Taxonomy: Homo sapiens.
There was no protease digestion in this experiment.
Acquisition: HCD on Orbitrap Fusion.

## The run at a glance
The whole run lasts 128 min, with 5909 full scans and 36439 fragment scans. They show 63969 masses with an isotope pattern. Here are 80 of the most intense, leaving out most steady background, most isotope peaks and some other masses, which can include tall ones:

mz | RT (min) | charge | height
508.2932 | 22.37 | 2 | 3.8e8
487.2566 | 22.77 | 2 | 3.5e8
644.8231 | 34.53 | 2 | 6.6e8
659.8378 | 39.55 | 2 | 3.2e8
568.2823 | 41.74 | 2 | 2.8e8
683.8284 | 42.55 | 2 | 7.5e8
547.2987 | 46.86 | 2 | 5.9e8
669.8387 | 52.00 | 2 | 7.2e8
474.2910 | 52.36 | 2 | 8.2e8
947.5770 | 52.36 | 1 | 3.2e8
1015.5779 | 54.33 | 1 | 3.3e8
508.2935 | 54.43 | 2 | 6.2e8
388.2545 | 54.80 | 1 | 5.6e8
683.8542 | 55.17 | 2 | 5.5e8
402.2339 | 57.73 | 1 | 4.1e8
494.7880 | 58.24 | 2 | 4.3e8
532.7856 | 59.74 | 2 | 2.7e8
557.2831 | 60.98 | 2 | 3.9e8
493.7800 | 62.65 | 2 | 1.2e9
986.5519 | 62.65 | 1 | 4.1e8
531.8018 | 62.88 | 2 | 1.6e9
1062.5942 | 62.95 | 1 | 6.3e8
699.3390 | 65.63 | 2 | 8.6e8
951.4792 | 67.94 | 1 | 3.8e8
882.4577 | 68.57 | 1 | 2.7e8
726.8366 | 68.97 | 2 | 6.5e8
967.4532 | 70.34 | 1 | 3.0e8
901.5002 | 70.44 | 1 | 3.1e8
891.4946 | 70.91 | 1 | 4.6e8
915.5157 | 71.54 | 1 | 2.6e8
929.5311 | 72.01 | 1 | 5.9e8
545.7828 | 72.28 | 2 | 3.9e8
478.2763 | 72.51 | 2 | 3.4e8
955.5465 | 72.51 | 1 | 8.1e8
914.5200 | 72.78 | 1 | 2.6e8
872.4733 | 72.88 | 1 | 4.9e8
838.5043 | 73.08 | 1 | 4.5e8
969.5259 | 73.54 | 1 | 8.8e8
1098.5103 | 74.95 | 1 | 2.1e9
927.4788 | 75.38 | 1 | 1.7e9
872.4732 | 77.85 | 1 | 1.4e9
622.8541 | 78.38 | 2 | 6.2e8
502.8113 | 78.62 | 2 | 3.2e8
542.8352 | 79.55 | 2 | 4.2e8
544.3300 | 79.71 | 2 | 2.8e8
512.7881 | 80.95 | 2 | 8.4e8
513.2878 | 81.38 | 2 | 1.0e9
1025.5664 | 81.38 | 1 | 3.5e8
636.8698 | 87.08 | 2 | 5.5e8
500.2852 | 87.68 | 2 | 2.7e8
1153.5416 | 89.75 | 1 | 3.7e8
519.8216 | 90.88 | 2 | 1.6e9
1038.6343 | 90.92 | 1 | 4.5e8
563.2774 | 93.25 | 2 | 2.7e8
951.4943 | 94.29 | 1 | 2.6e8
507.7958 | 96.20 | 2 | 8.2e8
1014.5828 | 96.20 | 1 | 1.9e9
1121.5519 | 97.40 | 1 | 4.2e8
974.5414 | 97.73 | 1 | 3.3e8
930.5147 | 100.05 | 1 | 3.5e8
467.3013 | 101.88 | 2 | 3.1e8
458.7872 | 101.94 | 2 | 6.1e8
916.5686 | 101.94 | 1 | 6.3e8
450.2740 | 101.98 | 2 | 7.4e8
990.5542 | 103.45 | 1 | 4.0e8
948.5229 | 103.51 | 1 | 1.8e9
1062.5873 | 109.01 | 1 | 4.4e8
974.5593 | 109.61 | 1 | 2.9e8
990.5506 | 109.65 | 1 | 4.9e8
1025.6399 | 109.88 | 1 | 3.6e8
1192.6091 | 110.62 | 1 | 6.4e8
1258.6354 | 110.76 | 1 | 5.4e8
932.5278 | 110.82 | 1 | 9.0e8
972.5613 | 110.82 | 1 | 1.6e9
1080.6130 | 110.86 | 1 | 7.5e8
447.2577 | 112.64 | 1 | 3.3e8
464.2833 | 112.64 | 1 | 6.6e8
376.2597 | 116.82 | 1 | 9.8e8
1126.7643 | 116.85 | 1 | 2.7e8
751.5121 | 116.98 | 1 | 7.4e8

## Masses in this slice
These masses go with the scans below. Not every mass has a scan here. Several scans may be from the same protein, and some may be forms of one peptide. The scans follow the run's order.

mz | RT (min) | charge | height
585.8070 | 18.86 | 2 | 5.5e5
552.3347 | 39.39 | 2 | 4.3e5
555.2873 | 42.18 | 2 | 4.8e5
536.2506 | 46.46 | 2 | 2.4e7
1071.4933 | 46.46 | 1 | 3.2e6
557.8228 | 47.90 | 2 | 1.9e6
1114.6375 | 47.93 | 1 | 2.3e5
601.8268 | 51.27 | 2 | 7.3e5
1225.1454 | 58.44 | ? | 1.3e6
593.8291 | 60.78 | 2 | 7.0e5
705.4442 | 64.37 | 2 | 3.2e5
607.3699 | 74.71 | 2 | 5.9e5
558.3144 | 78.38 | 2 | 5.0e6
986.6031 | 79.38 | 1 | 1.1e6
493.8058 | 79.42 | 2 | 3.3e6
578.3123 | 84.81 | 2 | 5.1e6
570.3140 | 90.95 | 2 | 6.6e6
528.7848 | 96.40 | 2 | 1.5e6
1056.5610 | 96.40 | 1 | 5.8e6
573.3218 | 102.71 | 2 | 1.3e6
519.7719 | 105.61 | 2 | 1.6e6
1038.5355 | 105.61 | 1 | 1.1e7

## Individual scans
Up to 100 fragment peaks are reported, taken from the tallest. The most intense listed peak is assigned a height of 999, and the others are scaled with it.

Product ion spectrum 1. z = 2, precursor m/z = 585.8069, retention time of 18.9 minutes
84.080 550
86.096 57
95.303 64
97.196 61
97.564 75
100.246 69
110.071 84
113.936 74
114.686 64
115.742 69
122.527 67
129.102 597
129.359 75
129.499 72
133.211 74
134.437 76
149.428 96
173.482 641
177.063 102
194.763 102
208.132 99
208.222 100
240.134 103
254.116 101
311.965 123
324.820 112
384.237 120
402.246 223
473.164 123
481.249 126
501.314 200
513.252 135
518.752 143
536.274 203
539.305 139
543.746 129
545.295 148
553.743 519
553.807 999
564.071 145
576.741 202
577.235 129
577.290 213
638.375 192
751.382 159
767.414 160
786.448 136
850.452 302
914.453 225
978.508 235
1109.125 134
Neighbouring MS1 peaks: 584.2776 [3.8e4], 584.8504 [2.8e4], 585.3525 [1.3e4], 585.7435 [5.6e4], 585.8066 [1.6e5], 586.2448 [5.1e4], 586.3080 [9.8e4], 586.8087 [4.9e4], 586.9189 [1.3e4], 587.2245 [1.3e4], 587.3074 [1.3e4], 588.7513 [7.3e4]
Rank 1: KQM(ox)EHVQRV
Conf.: firm
Lower-ranked matches: none close
Source protein: THO complex subunit 2 (THOC2, Q8NI27)
Marked peaks: immonium K-NH3 = 84.08 | immonium H = 110.07 | b2-NH3 = 240.13 | y3-H2O = 384.24 | y3 = 402.25 | y4 = 501.31 | b8-NH3^2 = 518.75 | p-CH4SO^2 = 553.81 | p-NH3^2 = 577.29 | y5 = 638.38 | y6 = 767.41 | y7-CH4SO = 850.45 | y7 = 914.45 | y8-CH4SO = 978.51

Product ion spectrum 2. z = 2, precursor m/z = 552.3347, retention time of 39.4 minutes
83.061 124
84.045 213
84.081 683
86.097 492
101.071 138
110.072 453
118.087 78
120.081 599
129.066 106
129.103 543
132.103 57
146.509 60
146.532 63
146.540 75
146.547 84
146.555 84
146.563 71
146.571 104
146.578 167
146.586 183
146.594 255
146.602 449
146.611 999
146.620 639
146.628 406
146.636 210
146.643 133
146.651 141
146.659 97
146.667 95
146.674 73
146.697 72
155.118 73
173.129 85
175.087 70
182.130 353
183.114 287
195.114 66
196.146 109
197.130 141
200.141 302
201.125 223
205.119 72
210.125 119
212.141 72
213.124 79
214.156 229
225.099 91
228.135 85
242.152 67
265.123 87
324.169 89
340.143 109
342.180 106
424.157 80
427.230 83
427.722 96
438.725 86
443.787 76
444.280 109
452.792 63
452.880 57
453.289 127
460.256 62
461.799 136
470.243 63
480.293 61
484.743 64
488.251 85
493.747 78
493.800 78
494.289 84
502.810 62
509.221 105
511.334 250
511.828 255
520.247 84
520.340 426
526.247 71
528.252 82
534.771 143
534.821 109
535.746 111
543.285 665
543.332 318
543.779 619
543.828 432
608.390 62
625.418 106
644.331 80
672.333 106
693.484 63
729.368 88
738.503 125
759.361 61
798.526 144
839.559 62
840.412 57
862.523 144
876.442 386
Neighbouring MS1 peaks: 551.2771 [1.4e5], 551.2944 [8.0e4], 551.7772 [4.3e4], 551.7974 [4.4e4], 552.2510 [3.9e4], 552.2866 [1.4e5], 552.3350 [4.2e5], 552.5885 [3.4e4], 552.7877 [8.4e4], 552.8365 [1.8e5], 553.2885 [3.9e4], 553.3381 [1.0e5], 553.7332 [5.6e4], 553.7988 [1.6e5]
Rank 1: QIVRKLTM(ox)V
Conf.: good
Lower-ranked matches: none close
Source protein: THO complex subunit 2 (THOC2, Q8NI27)
Marked peaks: immonium Q-NH3 = 84.05 | immonium K-NH3 = 84.08 | immonium L/I = 86.10 | a1 = 101.07 | y1 = 118.09 | y2-CH4SO = 201.13 | a2 = 214.16 | b2 = 242.15 | y2 = 265.12 | b4-NH3 = 480.29 | b8^2 = 493.80 | p-CH4SO^2 = 520.34 | p-H2O^2 = 543.33 | p-NH3^2 = 543.83 | b5-NH3 = 608.39 | b5 = 625.42 | b6 = 738.50 | y7-CH4SO = 798.53 | b7 = 839.56 | y7 = 862.52

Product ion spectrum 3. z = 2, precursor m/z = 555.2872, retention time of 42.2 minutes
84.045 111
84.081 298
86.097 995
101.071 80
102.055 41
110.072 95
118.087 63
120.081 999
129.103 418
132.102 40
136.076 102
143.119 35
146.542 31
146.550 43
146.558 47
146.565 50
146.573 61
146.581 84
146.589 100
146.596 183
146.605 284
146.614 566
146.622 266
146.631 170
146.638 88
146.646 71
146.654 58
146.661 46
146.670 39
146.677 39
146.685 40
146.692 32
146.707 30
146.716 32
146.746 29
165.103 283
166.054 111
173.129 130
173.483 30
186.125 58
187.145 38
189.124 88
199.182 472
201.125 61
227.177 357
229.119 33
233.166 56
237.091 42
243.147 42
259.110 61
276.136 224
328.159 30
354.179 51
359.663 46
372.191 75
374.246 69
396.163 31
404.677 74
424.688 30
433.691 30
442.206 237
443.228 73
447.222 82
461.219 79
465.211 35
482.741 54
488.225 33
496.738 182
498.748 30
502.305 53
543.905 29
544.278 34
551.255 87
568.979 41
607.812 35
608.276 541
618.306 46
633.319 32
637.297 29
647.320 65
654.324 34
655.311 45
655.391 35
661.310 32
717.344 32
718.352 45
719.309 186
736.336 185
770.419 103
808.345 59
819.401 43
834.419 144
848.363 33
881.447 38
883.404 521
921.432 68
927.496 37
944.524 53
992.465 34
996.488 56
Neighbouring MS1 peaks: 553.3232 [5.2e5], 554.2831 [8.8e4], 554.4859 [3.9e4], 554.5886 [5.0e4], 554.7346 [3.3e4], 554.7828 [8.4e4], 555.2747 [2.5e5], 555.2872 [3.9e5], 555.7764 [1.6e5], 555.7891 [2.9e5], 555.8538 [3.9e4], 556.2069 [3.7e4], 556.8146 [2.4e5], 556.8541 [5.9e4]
Rank 1: ILFQGGKEAM(ox)
Conf.: firm
Lower-ranked matches: none close
Source protein: Thioredoxin-related transmembrane protein 2 (TMX2, Q9Y320)
Marked peaks: immonium E-H2O = 84.05 | immonium K-NH3 = 84.08 | immonium L/I = 86.10 | immonium Q = 101.07 | immonium E = 102.06 | immonium F = 120.08 | y1 = 166.05 | int. GK = 186.13 | a2 = 199.18 | b2 = 227.18 | y2 = 237.09 | int. GGK = 243.15 | y7-H2O^2 = 359.66 | int. GGKE = 372.19 | b3 = 374.25 | y8-NH3^2 = 433.69 | y8^2 = 442.21 | y9^2 = 498.75 | b4 = 502.31 | y6-CH4SO = 544.28 | y5 = 551.26 | y6 = 608.28 | y7-NH3 = 719.31 | y7 = 736.34 | y8-CH4SO = 819.40 | y8 = 883.40 | b9-NH3 = 927.50 | b9 = 944.52 | y9 = 996.49
Likely co-fragmented peptide: FQDNRM(ox)IAV/2 at m/z 555.27, with y1 = 118.09 | y2 = 189.12 | b2 = 276.14 | b5 = 661.31 | b6 = 808.35 | y7 = 834.42 | b7 = 921.43 | b8 = 992.47

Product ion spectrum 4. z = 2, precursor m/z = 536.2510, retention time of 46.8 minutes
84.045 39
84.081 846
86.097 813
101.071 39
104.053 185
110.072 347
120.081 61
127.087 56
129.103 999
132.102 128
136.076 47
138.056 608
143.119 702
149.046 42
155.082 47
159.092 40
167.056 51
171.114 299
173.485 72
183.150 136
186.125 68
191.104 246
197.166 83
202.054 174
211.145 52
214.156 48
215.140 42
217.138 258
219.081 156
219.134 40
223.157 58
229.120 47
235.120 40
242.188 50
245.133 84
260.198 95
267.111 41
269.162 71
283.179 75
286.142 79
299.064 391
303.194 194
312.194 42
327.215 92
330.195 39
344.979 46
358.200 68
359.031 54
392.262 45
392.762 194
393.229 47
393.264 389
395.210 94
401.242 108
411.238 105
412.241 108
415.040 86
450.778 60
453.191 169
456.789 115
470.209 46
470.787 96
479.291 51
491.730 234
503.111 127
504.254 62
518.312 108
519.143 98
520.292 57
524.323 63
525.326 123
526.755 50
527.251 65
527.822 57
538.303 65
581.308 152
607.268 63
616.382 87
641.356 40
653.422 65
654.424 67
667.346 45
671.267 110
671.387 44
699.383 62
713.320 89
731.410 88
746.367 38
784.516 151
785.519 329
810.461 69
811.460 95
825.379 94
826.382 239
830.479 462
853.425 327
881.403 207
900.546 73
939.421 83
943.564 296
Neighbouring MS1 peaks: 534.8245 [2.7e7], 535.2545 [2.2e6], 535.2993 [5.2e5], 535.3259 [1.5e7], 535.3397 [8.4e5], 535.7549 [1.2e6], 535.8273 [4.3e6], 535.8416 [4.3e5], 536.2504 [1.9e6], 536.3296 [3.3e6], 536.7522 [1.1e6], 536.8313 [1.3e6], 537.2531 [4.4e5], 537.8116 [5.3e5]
Rank 1: AM(ox)WEHPITA
Conf.: firm
Lower-ranked matches: none close
Source protein: Phosphopantothenoylcysteine decarboxylase (PPCDC, Q96CD2)
Marked peaks: immonium E-H2O = 84.05 | immonium L/I = 86.10 | immonium M = 104.05 | immonium H = 110.07 | b2-CH4SO = 155.08 | immonium W = 159.09 | y2 = 191.10 | b2 = 219.08 | int. PIT = 312.19 | y4 = 401.24 | int. WEH = 453.19 | b4-CH4SO = 470.21 | b8^2 = 491.73 | p-CH4SO^2 = 504.25 | y5-H2O = 520.29 | p-H2O^2 = 527.25 | y5 = 538.30 | b5-CH4SO = 607.27 | y6 = 667.35 | b5 = 671.27 | y7 = 853.43 | b7 = 881.40

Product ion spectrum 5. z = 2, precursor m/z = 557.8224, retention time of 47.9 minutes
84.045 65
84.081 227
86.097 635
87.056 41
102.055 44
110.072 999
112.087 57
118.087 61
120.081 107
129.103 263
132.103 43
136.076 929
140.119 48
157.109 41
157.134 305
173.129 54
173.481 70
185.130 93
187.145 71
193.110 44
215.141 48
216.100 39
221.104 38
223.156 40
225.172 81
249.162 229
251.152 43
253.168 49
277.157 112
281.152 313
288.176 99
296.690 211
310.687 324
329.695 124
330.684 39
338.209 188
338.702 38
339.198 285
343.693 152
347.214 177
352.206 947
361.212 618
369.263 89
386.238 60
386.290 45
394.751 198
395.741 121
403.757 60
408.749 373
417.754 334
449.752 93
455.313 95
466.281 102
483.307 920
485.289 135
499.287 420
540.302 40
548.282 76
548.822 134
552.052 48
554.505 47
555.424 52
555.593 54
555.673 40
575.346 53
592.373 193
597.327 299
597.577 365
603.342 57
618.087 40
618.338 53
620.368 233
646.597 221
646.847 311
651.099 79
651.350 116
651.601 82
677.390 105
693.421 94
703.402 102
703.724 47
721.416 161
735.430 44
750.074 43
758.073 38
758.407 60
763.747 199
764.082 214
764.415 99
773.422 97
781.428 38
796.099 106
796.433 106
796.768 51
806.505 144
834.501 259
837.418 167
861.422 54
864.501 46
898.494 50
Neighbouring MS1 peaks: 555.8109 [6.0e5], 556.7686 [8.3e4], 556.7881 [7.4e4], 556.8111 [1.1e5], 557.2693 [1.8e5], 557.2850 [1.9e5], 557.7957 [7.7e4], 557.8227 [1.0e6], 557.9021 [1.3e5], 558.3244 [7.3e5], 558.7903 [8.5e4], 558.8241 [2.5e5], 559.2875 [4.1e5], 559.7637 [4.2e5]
Rank 1: RLVNHTLYV
Conf.: firm
Lower-ranked matches: none close
Source protein: Bifunctional coenzyme A synthase (COASY, Q13057)
Marked peaks: immonium L/I = 86.10 | immonium N = 87.06 | immonium H = 110.07 | immonium R-NH3 = 112.09 | y1 = 118.09 | immonium Y = 136.08 | int. TL-CO = 187.15 | int. TL = 215.14 | int. LY-CO = 249.16 | b2-NH3 = 253.17 | int. LY = 277.16 | y2 = 281.15 | b5^2 = 310.69 | b6-H2O^2 = 352.21 | b6^2 = 361.21 | b3 = 369.26 | b7-H2O^2 = 408.75 | b7^2 = 417.75 | a4 = 455.31 | b4-NH3 = 466.28 | b4 = 483.31 | b8^2 = 499.29 | p-H2O^2 = 548.82 | a5 = 592.37 | b5-NH3 = 603.34 | b5 = 620.37 | a6 = 693.42 | b6-H2O = 703.40 | b6 = 721.42 | a7 = 806.51 | b7 = 834.50

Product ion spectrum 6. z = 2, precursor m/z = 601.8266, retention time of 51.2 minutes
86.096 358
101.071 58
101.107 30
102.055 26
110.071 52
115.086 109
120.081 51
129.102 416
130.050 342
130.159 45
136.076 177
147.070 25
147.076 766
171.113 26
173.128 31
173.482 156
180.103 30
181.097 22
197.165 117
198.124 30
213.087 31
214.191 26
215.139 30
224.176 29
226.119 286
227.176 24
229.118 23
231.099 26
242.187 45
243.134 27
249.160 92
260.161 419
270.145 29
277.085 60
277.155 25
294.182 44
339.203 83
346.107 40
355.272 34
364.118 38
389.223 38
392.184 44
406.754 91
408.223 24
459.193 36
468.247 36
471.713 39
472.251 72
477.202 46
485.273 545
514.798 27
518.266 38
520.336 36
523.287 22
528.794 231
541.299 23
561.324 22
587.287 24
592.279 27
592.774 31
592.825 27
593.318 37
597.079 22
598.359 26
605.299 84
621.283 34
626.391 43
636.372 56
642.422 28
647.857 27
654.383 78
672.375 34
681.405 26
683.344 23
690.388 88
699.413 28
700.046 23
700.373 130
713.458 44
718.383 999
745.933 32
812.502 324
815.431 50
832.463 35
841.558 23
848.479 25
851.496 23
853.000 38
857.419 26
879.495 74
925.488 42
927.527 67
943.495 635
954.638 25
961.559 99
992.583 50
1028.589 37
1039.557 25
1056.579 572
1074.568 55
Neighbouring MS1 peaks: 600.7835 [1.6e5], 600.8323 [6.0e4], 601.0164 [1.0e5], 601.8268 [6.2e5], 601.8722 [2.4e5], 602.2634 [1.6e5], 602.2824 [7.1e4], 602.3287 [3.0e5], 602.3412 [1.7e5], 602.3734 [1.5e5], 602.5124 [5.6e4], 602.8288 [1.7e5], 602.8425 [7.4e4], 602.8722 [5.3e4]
Rank 1: KIM(ox)ESLPQIQ
Conf.: firm
Lower-ranked matches: none close
Source protein: Nesprin-2 (SYNE2, Q8WXH0)
Marked peaks: immonium L/I = 86.10 | immonium Q = 101.07 | a1 = 101.11 | immonium E = 102.06 | y1-NH3 = 130.05 | y1 = 147.08 | int. PQ-CO = 198.12 | a2 = 214.19 | b2-H2O = 224.18 | int. PQ = 226.12 | b2 = 242.19 | y2-NH3 = 243.13 | y2 = 260.16 | int. M(ox)E = 277.09 | int. LPQ = 339.20 | int. M(ox)ES-H2O = 346.11 | int. M(ox)ES = 364.12 | b3 = 389.22 | b7^2 = 408.22 | y4-NH3 = 468.25 | b8^2 = 472.25 | int. IM(ox)ES = 477.20 | y4 = 485.27 | b4 = 518.27 | b9^2 = 528.79 | b5-CH4SO = 541.30 | b5-H2O = 587.29 | p-H2O^2 = 592.83 | p-NH3^2 = 593.32 | y5 = 598.36 | b5 = 605.30 | b6-CH4SO = 654.38 | a6 = 690.39 | b6-H2O = 700.37 | b6 = 718.38 | b7 = 815.43 | b8-CH4SO = 879.50 | b8-H2O = 925.49 | b8 = 943.50 | b9-CH4SO = 992.58 | a9 = 1028.59 | b9-NH3 = 1039.56 | b9 = 1056.58

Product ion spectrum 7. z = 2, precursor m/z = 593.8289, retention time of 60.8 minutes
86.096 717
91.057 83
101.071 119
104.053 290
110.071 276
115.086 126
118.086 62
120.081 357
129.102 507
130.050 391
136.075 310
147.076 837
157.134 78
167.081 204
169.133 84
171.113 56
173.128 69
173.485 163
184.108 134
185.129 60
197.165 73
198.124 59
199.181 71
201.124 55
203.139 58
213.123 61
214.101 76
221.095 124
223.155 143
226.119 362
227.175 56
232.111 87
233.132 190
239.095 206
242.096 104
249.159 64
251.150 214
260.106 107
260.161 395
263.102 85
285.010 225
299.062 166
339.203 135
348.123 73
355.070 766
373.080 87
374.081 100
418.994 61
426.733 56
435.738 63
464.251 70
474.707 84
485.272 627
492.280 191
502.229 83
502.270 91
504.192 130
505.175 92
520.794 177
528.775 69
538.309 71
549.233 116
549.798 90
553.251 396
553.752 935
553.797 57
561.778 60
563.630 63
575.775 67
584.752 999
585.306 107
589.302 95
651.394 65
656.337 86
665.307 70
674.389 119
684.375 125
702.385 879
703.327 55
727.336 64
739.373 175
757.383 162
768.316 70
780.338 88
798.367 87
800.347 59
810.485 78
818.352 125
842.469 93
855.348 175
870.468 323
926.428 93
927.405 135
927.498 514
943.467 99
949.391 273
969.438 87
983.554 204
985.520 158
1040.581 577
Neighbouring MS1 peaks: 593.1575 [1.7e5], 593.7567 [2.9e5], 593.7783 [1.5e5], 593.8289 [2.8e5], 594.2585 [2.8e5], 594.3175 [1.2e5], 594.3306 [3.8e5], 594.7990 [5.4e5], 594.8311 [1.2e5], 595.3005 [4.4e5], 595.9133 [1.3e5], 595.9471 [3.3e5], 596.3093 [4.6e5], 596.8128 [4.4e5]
Compared with scan 6, the neutral mass is about 16.00 Da lighter. The peaks in common include scan 6's y1, y2 and y4. Moved by the same mass, divided by the ion's charge: scan 6's b4 to 502.27, b5 to 589.30, b6 to 702.39, b8 to 927.50, b8^2 to 464.25.
Rank 1: KIMESLPQIQ
Conf.: firm
Lower-ranked matches: none close
Source protein: Nesprin-2 (SYNE2, Q8WXH0)
Marked peaks: immonium L/I = 86.10 | immonium Q = 101.07 | immonium M = 104.05 | y1-NH3 = 130.05 | y1 = 147.08 | y2 = 260.16 | int. LPQ = 339.20 | int. MES = 348.12 | b8^2 = 464.25 | y4 = 485.27 | b4 = 502.27 | b9^2 = 520.79 | b5 = 589.30 | a6 = 674.39 | b6-H2O = 684.38 | b6 = 702.39 | b8 = 927.50 | b9 = 1040.58

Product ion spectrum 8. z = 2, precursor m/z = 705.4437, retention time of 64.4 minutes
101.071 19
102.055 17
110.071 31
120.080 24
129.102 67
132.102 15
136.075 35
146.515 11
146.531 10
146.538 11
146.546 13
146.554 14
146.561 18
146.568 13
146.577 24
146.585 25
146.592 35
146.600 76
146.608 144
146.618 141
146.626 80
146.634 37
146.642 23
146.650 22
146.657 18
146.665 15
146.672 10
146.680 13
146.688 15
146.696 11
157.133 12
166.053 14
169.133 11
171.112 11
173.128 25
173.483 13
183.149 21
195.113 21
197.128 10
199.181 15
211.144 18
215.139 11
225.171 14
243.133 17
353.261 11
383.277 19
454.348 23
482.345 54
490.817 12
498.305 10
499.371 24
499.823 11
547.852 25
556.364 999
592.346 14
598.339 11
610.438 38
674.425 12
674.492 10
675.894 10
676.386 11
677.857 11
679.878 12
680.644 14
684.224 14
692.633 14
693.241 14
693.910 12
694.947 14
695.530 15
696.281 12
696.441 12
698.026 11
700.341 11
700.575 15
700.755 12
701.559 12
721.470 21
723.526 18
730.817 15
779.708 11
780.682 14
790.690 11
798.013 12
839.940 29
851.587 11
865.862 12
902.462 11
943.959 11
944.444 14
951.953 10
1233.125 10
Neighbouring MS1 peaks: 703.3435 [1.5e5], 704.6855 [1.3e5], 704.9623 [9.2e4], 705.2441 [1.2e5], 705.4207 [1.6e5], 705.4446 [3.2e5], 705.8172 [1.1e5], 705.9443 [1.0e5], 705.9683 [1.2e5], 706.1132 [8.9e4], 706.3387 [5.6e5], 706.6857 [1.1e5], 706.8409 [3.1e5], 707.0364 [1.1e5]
Rank 1: unknown

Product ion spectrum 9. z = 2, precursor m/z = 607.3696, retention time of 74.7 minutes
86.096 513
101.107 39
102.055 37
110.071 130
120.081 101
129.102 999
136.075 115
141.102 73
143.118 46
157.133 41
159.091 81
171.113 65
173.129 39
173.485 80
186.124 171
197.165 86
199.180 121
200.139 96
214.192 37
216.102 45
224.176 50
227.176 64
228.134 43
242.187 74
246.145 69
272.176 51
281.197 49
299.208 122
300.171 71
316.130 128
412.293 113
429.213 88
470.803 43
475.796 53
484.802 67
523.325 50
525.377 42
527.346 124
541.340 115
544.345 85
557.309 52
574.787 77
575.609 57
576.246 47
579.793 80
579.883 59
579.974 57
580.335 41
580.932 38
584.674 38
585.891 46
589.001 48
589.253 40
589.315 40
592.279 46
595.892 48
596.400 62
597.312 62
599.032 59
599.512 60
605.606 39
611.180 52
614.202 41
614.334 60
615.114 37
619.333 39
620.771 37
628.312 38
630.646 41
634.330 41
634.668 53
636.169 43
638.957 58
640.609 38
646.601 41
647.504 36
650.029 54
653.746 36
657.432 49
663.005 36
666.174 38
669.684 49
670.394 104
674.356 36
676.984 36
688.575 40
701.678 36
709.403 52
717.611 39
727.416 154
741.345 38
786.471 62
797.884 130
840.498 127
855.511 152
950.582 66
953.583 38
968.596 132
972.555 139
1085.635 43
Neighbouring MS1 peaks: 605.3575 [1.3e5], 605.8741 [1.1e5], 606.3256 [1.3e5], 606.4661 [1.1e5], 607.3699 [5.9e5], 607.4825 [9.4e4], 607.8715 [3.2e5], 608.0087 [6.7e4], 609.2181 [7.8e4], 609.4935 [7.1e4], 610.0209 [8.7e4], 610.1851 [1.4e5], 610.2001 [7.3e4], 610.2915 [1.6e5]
Rank 1: KLWEIGKIIGG
Conf.: firm
Lower-ranked matches: none close
Source protein: SWI/SNF-related matrix-associated actin-dependent regulator of chromatin subfamily E member 1 (SMARCE1, Q969G3)
Marked peaks: immonium L/I = 86.10 | a1 = 101.11 | immonium E = 102.06 | immonium W = 159.09 | a2 = 214.19 | b2-H2O = 224.18 | y3-H2O = 228.13 | b2 = 242.19 | y3 = 246.15 | int. IGK = 299.21 | int. IGKI = 412.29 | int. LWE = 429.21 | b8-H2O^2 = 475.80 | b8^2 = 484.80 | b9^2 = 541.34 | y6 = 544.35 | b4 = 557.31 | y7 = 657.43 | b5 = 670.39 | b6-H2O = 709.40 | b6 = 727.42 | y8 = 786.47 | b7 = 855.51 | b8-H2O = 950.58 | b8 = 968.60 | y9 = 972.56 | y10 = 1085.64

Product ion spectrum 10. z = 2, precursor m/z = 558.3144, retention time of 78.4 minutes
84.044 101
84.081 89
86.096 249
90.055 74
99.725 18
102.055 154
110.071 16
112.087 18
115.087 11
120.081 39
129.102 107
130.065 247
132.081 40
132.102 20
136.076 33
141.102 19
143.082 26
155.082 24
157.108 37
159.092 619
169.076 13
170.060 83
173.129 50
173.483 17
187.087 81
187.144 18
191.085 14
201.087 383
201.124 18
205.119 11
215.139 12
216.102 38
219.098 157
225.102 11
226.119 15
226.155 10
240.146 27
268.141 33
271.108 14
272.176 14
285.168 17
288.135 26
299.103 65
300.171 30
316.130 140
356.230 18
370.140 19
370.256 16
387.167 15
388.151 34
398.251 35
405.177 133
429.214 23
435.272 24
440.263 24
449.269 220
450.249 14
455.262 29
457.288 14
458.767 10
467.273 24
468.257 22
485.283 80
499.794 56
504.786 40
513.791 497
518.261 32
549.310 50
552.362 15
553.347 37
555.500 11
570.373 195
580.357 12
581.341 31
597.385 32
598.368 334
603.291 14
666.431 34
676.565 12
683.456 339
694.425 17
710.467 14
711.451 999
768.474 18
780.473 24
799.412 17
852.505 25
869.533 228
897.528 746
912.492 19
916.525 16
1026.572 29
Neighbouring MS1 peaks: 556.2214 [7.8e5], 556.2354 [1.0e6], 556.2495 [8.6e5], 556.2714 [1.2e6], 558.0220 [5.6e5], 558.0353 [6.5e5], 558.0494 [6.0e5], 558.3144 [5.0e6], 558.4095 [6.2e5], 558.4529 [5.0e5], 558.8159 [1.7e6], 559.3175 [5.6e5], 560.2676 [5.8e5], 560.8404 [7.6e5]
Rank 1: RQLSLLWEA
Conf.: firm
Lower-ranked matches: none close
Source protein: Nesprin-2 (SYNE2, Q8WXH0)
Marked peaks: immonium E-H2O = 84.04 | immonium L/I = 86.10 | y1 = 90.06 | immonium E = 102.06 | immonium R-NH3 = 112.09 | immonium W = 159.09 | int. LS-CO = 173.13 | y2-H2O = 201.09 | int. LS = 201.12 | y2 = 219.10 | b2-NH3 = 268.14 | int. LW-CO = 272.18 | b2 = 285.17 | int. WE-CO = 288.14 | int. LW = 300.17 | int. WE = 316.13 | b6^2 = 356.23 | a3 = 370.26 | y3-H2O = 387.17 | b3 = 398.25 | y3 = 405.18 | int. LWE = 429.21 | b7-H2O^2 = 440.26 | b7^2 = 449.27 | a4 = 457.29 | b4-H2O = 467.27 | b4-NH3 = 468.26 | b4 = 485.28 | b8-H2O^2 = 504.79 | b8^2 = 513.79 | y4 = 518.26 | p-H2O^2 = 549.31 | a5 = 570.37 | b5-H2O = 580.36 | b5-NH3 = 581.34 | b5 = 598.37 | a6 = 683.46 | b6-NH3 = 694.43 | b6 = 711.45 | a7 = 869.53 | b7 = 897.53 | b8 = 1026.57

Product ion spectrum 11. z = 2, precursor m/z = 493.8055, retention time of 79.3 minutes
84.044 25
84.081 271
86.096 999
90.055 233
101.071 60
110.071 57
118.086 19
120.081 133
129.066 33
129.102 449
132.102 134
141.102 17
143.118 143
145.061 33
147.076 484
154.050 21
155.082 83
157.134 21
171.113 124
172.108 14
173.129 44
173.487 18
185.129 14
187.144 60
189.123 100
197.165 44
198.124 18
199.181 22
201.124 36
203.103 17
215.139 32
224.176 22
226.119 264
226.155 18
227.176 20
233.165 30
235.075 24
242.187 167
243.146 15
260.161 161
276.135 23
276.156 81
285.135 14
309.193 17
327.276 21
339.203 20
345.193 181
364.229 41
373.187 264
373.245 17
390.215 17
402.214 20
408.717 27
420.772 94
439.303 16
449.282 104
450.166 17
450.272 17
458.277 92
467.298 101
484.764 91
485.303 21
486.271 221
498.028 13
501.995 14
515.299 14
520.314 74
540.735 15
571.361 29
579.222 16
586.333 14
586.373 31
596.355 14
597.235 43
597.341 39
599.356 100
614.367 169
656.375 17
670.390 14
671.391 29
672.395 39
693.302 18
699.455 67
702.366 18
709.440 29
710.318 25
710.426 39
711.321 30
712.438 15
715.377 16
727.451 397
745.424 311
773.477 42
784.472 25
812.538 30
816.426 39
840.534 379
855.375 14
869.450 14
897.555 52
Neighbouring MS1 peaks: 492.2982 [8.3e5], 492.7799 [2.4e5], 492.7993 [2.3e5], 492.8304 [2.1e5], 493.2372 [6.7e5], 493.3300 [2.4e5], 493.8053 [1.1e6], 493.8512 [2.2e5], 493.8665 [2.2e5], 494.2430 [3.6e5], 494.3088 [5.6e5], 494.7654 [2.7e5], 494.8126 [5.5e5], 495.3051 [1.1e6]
Rank 1: KLPGAFILGA
Conf.: firm
Lower-ranked matches: none close
Source protein: Ester hydrolase C11orf54 (C11orf54, Q9H0W9)
Marked peaks: immonium K-NH3 = 84.08 | immonium L/I = 86.10 | y1 = 90.06 | immonium F = 120.08 | y2-H2O = 129.07 | y2 = 147.08 | int. PG = 155.08 | int. IL-CO = 199.18 | b2-H2O = 224.18 | int. PGA = 226.12 | int. IL = 227.18 | b2 = 242.19 | y3 = 260.16 | int. GAF = 276.14 | int. LPGA = 339.20 | b7^2 = 364.23 | int. PGAF = 373.19 | y4 = 373.25 | b8^2 = 420.77 | a5 = 439.30 | b9^2 = 449.28 | b5-NH3 = 450.27 | b5 = 467.30 | int. PGAFI = 486.27 | y5 = 520.31 | a6 = 586.37 | b6-H2O = 596.36 | b6-NH3 = 597.34 | int. PGAFIL = 599.36 | b6 = 614.37 | a7 = 699.46 | b7-H2O = 709.44 | b7-NH3 = 710.43 | b7 = 727.45 | y8 = 745.42 | a8 = 812.54 | b8 = 840.53 | b9 = 897.56
Likely co-fragmented peptide: GLTEALHFV/2 at m/z 493.77, with y1 = 118.09 | b2 = 171.11 | y3 = 402.21 | y4 = 515.30 | y5 = 586.33 | y6 = 715.38 | y7 = 816.43 | b8 = 869.45

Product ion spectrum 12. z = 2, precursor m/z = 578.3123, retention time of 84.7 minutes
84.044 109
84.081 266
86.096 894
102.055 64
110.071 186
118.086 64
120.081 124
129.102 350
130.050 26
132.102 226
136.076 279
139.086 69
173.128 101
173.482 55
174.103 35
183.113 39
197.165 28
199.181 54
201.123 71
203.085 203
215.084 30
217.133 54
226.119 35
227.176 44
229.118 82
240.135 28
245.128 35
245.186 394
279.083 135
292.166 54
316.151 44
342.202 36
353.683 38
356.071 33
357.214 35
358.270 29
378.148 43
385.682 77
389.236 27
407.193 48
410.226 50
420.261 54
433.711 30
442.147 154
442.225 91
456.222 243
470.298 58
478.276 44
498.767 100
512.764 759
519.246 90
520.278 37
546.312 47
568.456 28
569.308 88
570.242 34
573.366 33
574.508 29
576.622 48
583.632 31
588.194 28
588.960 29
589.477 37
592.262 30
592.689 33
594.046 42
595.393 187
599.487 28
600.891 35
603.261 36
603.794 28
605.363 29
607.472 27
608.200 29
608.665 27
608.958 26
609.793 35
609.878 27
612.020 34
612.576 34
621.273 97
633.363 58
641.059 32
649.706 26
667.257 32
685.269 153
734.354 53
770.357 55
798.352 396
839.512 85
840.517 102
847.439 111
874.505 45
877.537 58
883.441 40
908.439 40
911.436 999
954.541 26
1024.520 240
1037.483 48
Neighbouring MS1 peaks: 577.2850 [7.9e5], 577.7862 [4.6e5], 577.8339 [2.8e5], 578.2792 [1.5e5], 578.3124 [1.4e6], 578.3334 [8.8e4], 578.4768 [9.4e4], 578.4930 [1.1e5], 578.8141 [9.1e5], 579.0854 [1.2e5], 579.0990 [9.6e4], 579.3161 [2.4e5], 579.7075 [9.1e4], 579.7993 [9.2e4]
Rank 1: M(ox)MYKDILLL
Conf.: fair
Lower-ranked matches: MM(ox)YKDILLL (speculative)
Same sequence; the site is what is uncertain.
Source protein: Hepatocyte nuclear factor 4-gamma (HNF4G, Q14541)
Marked peaks, taking the likeliest candidate: immonium K-NH3 = 84.08 | immonium L/I = 86.10 | y1 = 132.10 | immonium Y = 136.08 | int. DI-CO = 201.12 | b2-CH4SO = 215.08 | y2-H2O = 227.18 | int. DI = 229.12 | y2 = 245.19 | b2 = 279.08 | int. YK = 292.17 | int. DIL = 342.20 | int. KDI = 357.21 | y3 = 358.27 | b3-CH4SO = 378.15 | int. YKD = 407.19 | b3 = 442.15 | b7^2 = 456.22 | int. KDIL = 470.30 | b8^2 = 512.76 | int. YKDI = 520.28 | p-CH4SO^2 = 546.31 | p-H2O^2 = 569.31 | b4 = 570.24 | b5-CH4SO = 621.27 | b5-H2O = 667.26 | b5 = 685.27 | b6-CH4SO = 734.35 | a6 = 770.36 | b6 = 798.35 | b7-CH4SO = 847.44 | y7 = 877.54 | a7 = 883.44 | b7 = 911.44 | b8 = 1024.52

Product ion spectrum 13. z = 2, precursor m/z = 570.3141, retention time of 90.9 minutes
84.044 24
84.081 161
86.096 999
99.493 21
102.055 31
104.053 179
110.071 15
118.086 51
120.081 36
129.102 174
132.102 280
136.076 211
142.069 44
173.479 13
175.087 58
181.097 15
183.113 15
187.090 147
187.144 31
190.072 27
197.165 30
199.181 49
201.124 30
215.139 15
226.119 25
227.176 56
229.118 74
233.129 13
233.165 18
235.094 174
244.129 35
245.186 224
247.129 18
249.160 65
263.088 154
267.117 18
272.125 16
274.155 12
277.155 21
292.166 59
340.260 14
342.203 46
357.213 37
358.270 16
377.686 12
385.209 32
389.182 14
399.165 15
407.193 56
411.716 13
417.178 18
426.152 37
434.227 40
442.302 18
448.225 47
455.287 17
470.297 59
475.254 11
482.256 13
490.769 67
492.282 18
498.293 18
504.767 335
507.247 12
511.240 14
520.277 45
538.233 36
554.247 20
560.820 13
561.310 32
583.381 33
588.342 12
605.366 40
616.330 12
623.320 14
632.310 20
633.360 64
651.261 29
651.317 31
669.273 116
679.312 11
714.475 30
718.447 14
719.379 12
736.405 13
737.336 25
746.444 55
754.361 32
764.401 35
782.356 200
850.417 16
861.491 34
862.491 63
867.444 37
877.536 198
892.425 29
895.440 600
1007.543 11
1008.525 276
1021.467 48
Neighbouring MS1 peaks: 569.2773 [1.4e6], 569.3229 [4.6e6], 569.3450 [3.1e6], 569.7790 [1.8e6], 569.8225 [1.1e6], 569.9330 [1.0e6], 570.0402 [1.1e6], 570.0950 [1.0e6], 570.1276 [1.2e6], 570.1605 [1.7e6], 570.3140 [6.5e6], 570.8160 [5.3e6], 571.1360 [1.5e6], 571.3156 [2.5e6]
Rank 1: MMYKDILLL
Conf.: firm
Lower-ranked matches: none close
Source protein: Hepatocyte nuclear factor 4-gamma (HNF4G, Q14541)
Marked peaks: immonium K-NH3 = 84.08 | immonium L/I = 86.10 | immonium M = 104.05 | y1 = 132.10 | immonium Y = 136.08 | int. DI-CO = 201.12 | y2-H2O = 227.18 | int. DI = 229.12 | a2 = 235.09 | int. KD = 244.13 | y2 = 245.19 | b2 = 263.09 | int. YK = 292.17 | y3-H2O = 340.26 | int. DIL = 342.20 | int. KDI = 357.21 | y3 = 358.27 | int. YKD = 407.19 | b3 = 426.15 | b7^2 = 448.23 | int. DILL = 455.29 | int. KDIL = 470.30 | b8^2 = 504.77 | int. YKDI = 520.28 | int. MYKD = 538.23 | b4 = 554.25 | p-H2O^2 = 561.31 | b5-H2O = 651.26 | b5 = 669.27 | y6 = 714.48 | a6 = 754.36 | b6 = 782.36 | a7 = 867.44 | y7 = 877.54 | b7 = 895.44 | b8 = 1008.53

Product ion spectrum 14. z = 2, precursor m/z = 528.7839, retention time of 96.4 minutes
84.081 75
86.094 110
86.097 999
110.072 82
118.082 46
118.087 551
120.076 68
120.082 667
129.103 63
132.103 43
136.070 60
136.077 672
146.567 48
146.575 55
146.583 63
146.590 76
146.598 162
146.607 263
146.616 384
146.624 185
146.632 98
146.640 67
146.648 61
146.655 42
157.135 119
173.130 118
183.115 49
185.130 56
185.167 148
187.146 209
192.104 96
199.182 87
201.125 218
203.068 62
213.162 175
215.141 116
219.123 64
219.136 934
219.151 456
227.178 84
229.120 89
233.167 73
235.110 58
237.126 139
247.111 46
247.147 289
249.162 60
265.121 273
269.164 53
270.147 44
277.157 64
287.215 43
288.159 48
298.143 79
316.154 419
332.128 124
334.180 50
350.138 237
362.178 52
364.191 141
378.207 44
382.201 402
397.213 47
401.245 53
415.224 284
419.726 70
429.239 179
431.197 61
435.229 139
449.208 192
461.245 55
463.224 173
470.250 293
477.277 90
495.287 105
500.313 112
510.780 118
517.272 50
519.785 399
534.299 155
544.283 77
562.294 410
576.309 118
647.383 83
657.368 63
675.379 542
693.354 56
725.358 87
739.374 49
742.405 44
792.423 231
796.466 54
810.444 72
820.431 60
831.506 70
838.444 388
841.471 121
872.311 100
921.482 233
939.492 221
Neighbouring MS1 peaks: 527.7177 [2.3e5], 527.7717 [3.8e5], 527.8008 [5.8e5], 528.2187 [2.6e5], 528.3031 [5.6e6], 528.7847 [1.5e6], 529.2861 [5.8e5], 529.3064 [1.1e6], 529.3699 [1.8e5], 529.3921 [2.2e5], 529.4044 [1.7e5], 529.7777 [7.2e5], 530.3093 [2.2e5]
Rank 1: VFSDIIYTV
Conf.: firm
Lower-ranked matches: none close
Source protein: THO complex subunit 2 (THOC2, Q8NI27)
Marked peaks: immonium L/I = 86.10 | y1 = 118.09 | immonium F = 120.08 | immonium Y = 136.08 | int. II-CO = 199.18 | y2-H2O = 201.13 | int. SD = 203.07 | y2 = 219.14 | a2 = 219.15 | int. II = 227.18 | int. DI = 229.12 | int. FS = 235.11 | int. YT-CO = 237.13 | int. YT-H2O = 247.11 | b2 = 247.15 | int. IY-CO = 249.16 | int. YT = 265.12 | int. IY = 277.16 | int. SDI-H2O = 298.14 | int. SDI = 316.15 | int. FSD-H2O = 332.13 | b3 = 334.18 | int. FSD = 350.14 | y3-H2O = 364.19 | int. IYT = 378.21 | y3 = 382.20 | int. SDII = 429.24 | b4-H2O = 431.20 | b4 = 449.21 | int. FSDI = 463.22 | y4-H2O = 477.28 | y4 = 495.29 | p-H2O^2 = 519.79 | a5 = 534.30 | b5-H2O = 544.28 | b5 = 562.29 | a6 = 647.38 | b6-H2O = 657.37 | b6 = 675.38 | y7-H2O = 792.42 | a7 = 810.44 | b7-H2O = 820.43 | b7 = 838.44 | b8-H2O = 921.48 | b8 = 939.49

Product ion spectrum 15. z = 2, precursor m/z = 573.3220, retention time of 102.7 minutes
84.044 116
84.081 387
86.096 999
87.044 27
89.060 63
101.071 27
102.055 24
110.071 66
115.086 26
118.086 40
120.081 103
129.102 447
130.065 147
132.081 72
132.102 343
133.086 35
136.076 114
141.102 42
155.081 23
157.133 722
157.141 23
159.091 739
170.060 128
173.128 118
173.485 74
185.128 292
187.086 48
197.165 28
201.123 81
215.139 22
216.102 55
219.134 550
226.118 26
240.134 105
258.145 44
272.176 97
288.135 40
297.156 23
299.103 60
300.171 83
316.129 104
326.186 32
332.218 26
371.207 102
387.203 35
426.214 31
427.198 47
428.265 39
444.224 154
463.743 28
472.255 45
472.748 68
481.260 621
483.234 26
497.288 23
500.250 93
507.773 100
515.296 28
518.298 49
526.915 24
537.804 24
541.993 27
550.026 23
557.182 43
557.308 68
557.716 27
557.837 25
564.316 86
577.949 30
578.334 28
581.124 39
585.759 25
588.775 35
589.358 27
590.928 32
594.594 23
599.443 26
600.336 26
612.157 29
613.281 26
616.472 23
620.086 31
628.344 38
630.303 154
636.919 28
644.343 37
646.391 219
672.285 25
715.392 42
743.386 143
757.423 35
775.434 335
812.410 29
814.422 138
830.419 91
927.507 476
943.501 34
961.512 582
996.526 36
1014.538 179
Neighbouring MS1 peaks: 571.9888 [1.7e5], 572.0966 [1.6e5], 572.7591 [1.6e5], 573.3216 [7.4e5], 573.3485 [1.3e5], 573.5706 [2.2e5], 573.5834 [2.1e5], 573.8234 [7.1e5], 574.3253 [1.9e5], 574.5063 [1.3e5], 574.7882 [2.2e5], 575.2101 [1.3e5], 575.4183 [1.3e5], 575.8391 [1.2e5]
Rank 1: ALWEKWLSL
Conf.: firm
Lower-ranked matches: none close
Source protein: Nesprin-2 (SYNE2, Q8WXH0)
Marked peaks: immonium E-H2O = 84.04 | immonium K-NH3 = 84.08 | immonium L/I = 86.10 | immonium E = 102.06 | y1 = 132.10 | a2 = 157.13 | immonium W = 159.09 | b2 = 185.13 | y2-H2O = 201.12 | y2 = 219.13 | int. EK-H2O = 240.13 | int. EK = 258.15 | int. LW-CO = 272.18 | int. WE-CO = 288.14 | int. LW = 300.17 | int. WE = 316.13 | y3 = 332.22 | b3 = 371.21 | int. WLS = 387.20 | int. WEK-H2O = 426.21 | int. KWL = 428.27 | int. WEK = 444.22 | y7-H2O^2 = 472.26 | y7-NH3^2 = 472.75 | y7^2 = 481.26 | b4 = 500.25 | b8^2 = 507.77 | int. KWLS = 515.30 | y4 = 518.30 | y8^2 = 537.80 | int. LWEK = 557.31 | p-H2O^2 = 564.32 | b5 = 628.34 | int. WEKW = 630.30 | y5 = 646.39 | y6-H2O = 757.42 | y6 = 775.43 | b6 = 814.42 | b7 = 927.51 | y7-H2O = 943.50 | y7 = 961.51 | b8-H2O = 996.53 | b8 = 1014.54

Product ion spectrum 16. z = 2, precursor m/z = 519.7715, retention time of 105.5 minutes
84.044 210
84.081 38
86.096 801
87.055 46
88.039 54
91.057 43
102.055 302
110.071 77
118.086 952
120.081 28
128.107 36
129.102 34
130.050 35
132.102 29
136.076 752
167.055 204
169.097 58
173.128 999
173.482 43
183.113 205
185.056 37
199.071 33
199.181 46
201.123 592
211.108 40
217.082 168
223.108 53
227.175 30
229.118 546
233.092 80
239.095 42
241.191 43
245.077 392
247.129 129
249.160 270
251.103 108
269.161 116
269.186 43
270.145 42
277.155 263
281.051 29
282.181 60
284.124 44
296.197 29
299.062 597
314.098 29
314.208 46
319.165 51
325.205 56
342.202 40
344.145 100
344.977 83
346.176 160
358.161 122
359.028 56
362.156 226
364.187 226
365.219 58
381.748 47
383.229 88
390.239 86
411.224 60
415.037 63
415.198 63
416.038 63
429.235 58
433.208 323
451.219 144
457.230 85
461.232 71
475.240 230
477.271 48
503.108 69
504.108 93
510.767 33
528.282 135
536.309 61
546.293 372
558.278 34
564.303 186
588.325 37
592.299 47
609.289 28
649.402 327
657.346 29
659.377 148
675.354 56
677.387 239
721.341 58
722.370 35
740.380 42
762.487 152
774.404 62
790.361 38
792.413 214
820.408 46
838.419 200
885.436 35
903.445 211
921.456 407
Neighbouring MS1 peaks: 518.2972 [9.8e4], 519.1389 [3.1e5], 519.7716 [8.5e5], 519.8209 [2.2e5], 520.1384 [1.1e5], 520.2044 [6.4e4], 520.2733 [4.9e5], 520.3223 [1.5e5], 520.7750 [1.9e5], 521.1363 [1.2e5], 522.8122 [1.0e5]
Rank 1: SLYSILDEV
Conf.: firm
Lower-ranked matches: none close
Source protein: FSD1-like protein (FSD1L, Q9BXM9)
Marked peaks: immonium E-H2O = 84.04 | immonium L/I = 86.10 | immonium D = 88.04 | immonium E = 102.06 | y1 = 118.09 | immonium Y = 136.08 | a2 = 173.13 | b2-H2O = 183.11 | int. IL-CO = 199.18 | b2 = 201.12 | int. DE-CO = 217.08 | int. YS-CO = 223.11 | int. IL = 227.18 | y2-H2O = 229.12 | int. YS-H2O = 233.09 | int. DE = 245.08 | y2 = 247.13 | int. LY-CO = 249.16 | int. YS = 251.10 | int. LY = 277.16 | int. SIL-H2O = 296.20 | int. SIL = 314.21 | int. ILD = 342.20 | y3-H2O = 344.15 | b3-H2O = 346.18 | int. LDE = 358.16 | y3 = 362.16 | b3 = 364.19 | int. SILD = 429.24 | b4-H2O = 433.21 | b4 = 451.22 | y4-H2O = 457.23 | y4 = 475.24 | int. LYSI = 477.27 | p-H2O^2 = 510.77 | a5 = 536.31 | b5-H2O = 546.29 | b5 = 564.30 | y5 = 588.33 | y6-H2O = 657.35 | b6-H2O = 659.38 | y6 = 675.35 | b6 = 677.39 | b7-H2O = 774.40 | b7 = 792.41 | y7-H2O = 820.41 | y7 = 838.42 | b8-H2O = 903.45 | b8 = 921.46

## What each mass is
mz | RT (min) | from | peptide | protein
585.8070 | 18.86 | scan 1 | KQM(ox)EHVQRV | THOC2
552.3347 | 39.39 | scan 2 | QIVRKLTM(ox)V | THOC2
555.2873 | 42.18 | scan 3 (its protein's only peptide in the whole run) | ILFQGGKEAM(ox) | TMX2 (rests on one peptide)
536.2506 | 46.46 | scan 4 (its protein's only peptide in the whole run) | AM(ox)WEHPITA | PPCDC (rests on one peptide)
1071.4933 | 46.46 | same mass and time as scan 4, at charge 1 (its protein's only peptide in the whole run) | AM(ox)WEHPITA | PPCDC (rests on one peptide)
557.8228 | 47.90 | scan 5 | RLVNHTLYV | COASY
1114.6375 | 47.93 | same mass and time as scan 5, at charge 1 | RLVNHTLYV | COASY
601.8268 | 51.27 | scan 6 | KIM(ox)ESLPQIQ | SYNE2
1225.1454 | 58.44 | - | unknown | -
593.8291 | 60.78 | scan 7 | KIMESLPQIQ | SYNE2
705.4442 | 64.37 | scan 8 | unknown | -
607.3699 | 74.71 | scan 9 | KLWEIGKIIGG | SMARCE1
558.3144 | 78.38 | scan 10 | RQLSLLWEA | SYNE2
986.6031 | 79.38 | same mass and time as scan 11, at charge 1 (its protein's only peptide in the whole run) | KLPGAFILGA | C11orf54 (rests on one peptide)
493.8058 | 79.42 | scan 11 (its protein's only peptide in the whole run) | KLPGAFILGA | C11orf54 (rests on one peptide)
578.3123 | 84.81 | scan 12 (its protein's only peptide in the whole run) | M(ox)MYKDILLL (site uncertain) | HNF4G (rests on one peptide)
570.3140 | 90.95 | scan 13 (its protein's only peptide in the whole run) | MMYKDILLL | HNF4G (rests on one peptide)
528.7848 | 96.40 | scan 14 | VFSDIIYTV | THOC2
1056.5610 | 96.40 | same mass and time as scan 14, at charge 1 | VFSDIIYTV | THOC2
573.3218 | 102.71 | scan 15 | ALWEKWLSL | SYNE2
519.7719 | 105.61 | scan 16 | SLYSILDEV | FSD1L
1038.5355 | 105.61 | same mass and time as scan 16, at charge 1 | SLYSILDEV | FSD1L

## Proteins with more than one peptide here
- Scans 1, 2 and 14: 3 peptides of THO complex subunit 2 (THOC2, Q8NI27). These scans cover residues 308-316, 944-952 and 1020-1028 of its 1593 residues.
- Scans 6, 7, 10 and 15: 3 peptides of Nesprin-2 (SYNE2, Q8WXH0). These scans cover residues 3445-3453, 3877-3886 and 6636-6644 of its 6885 residues.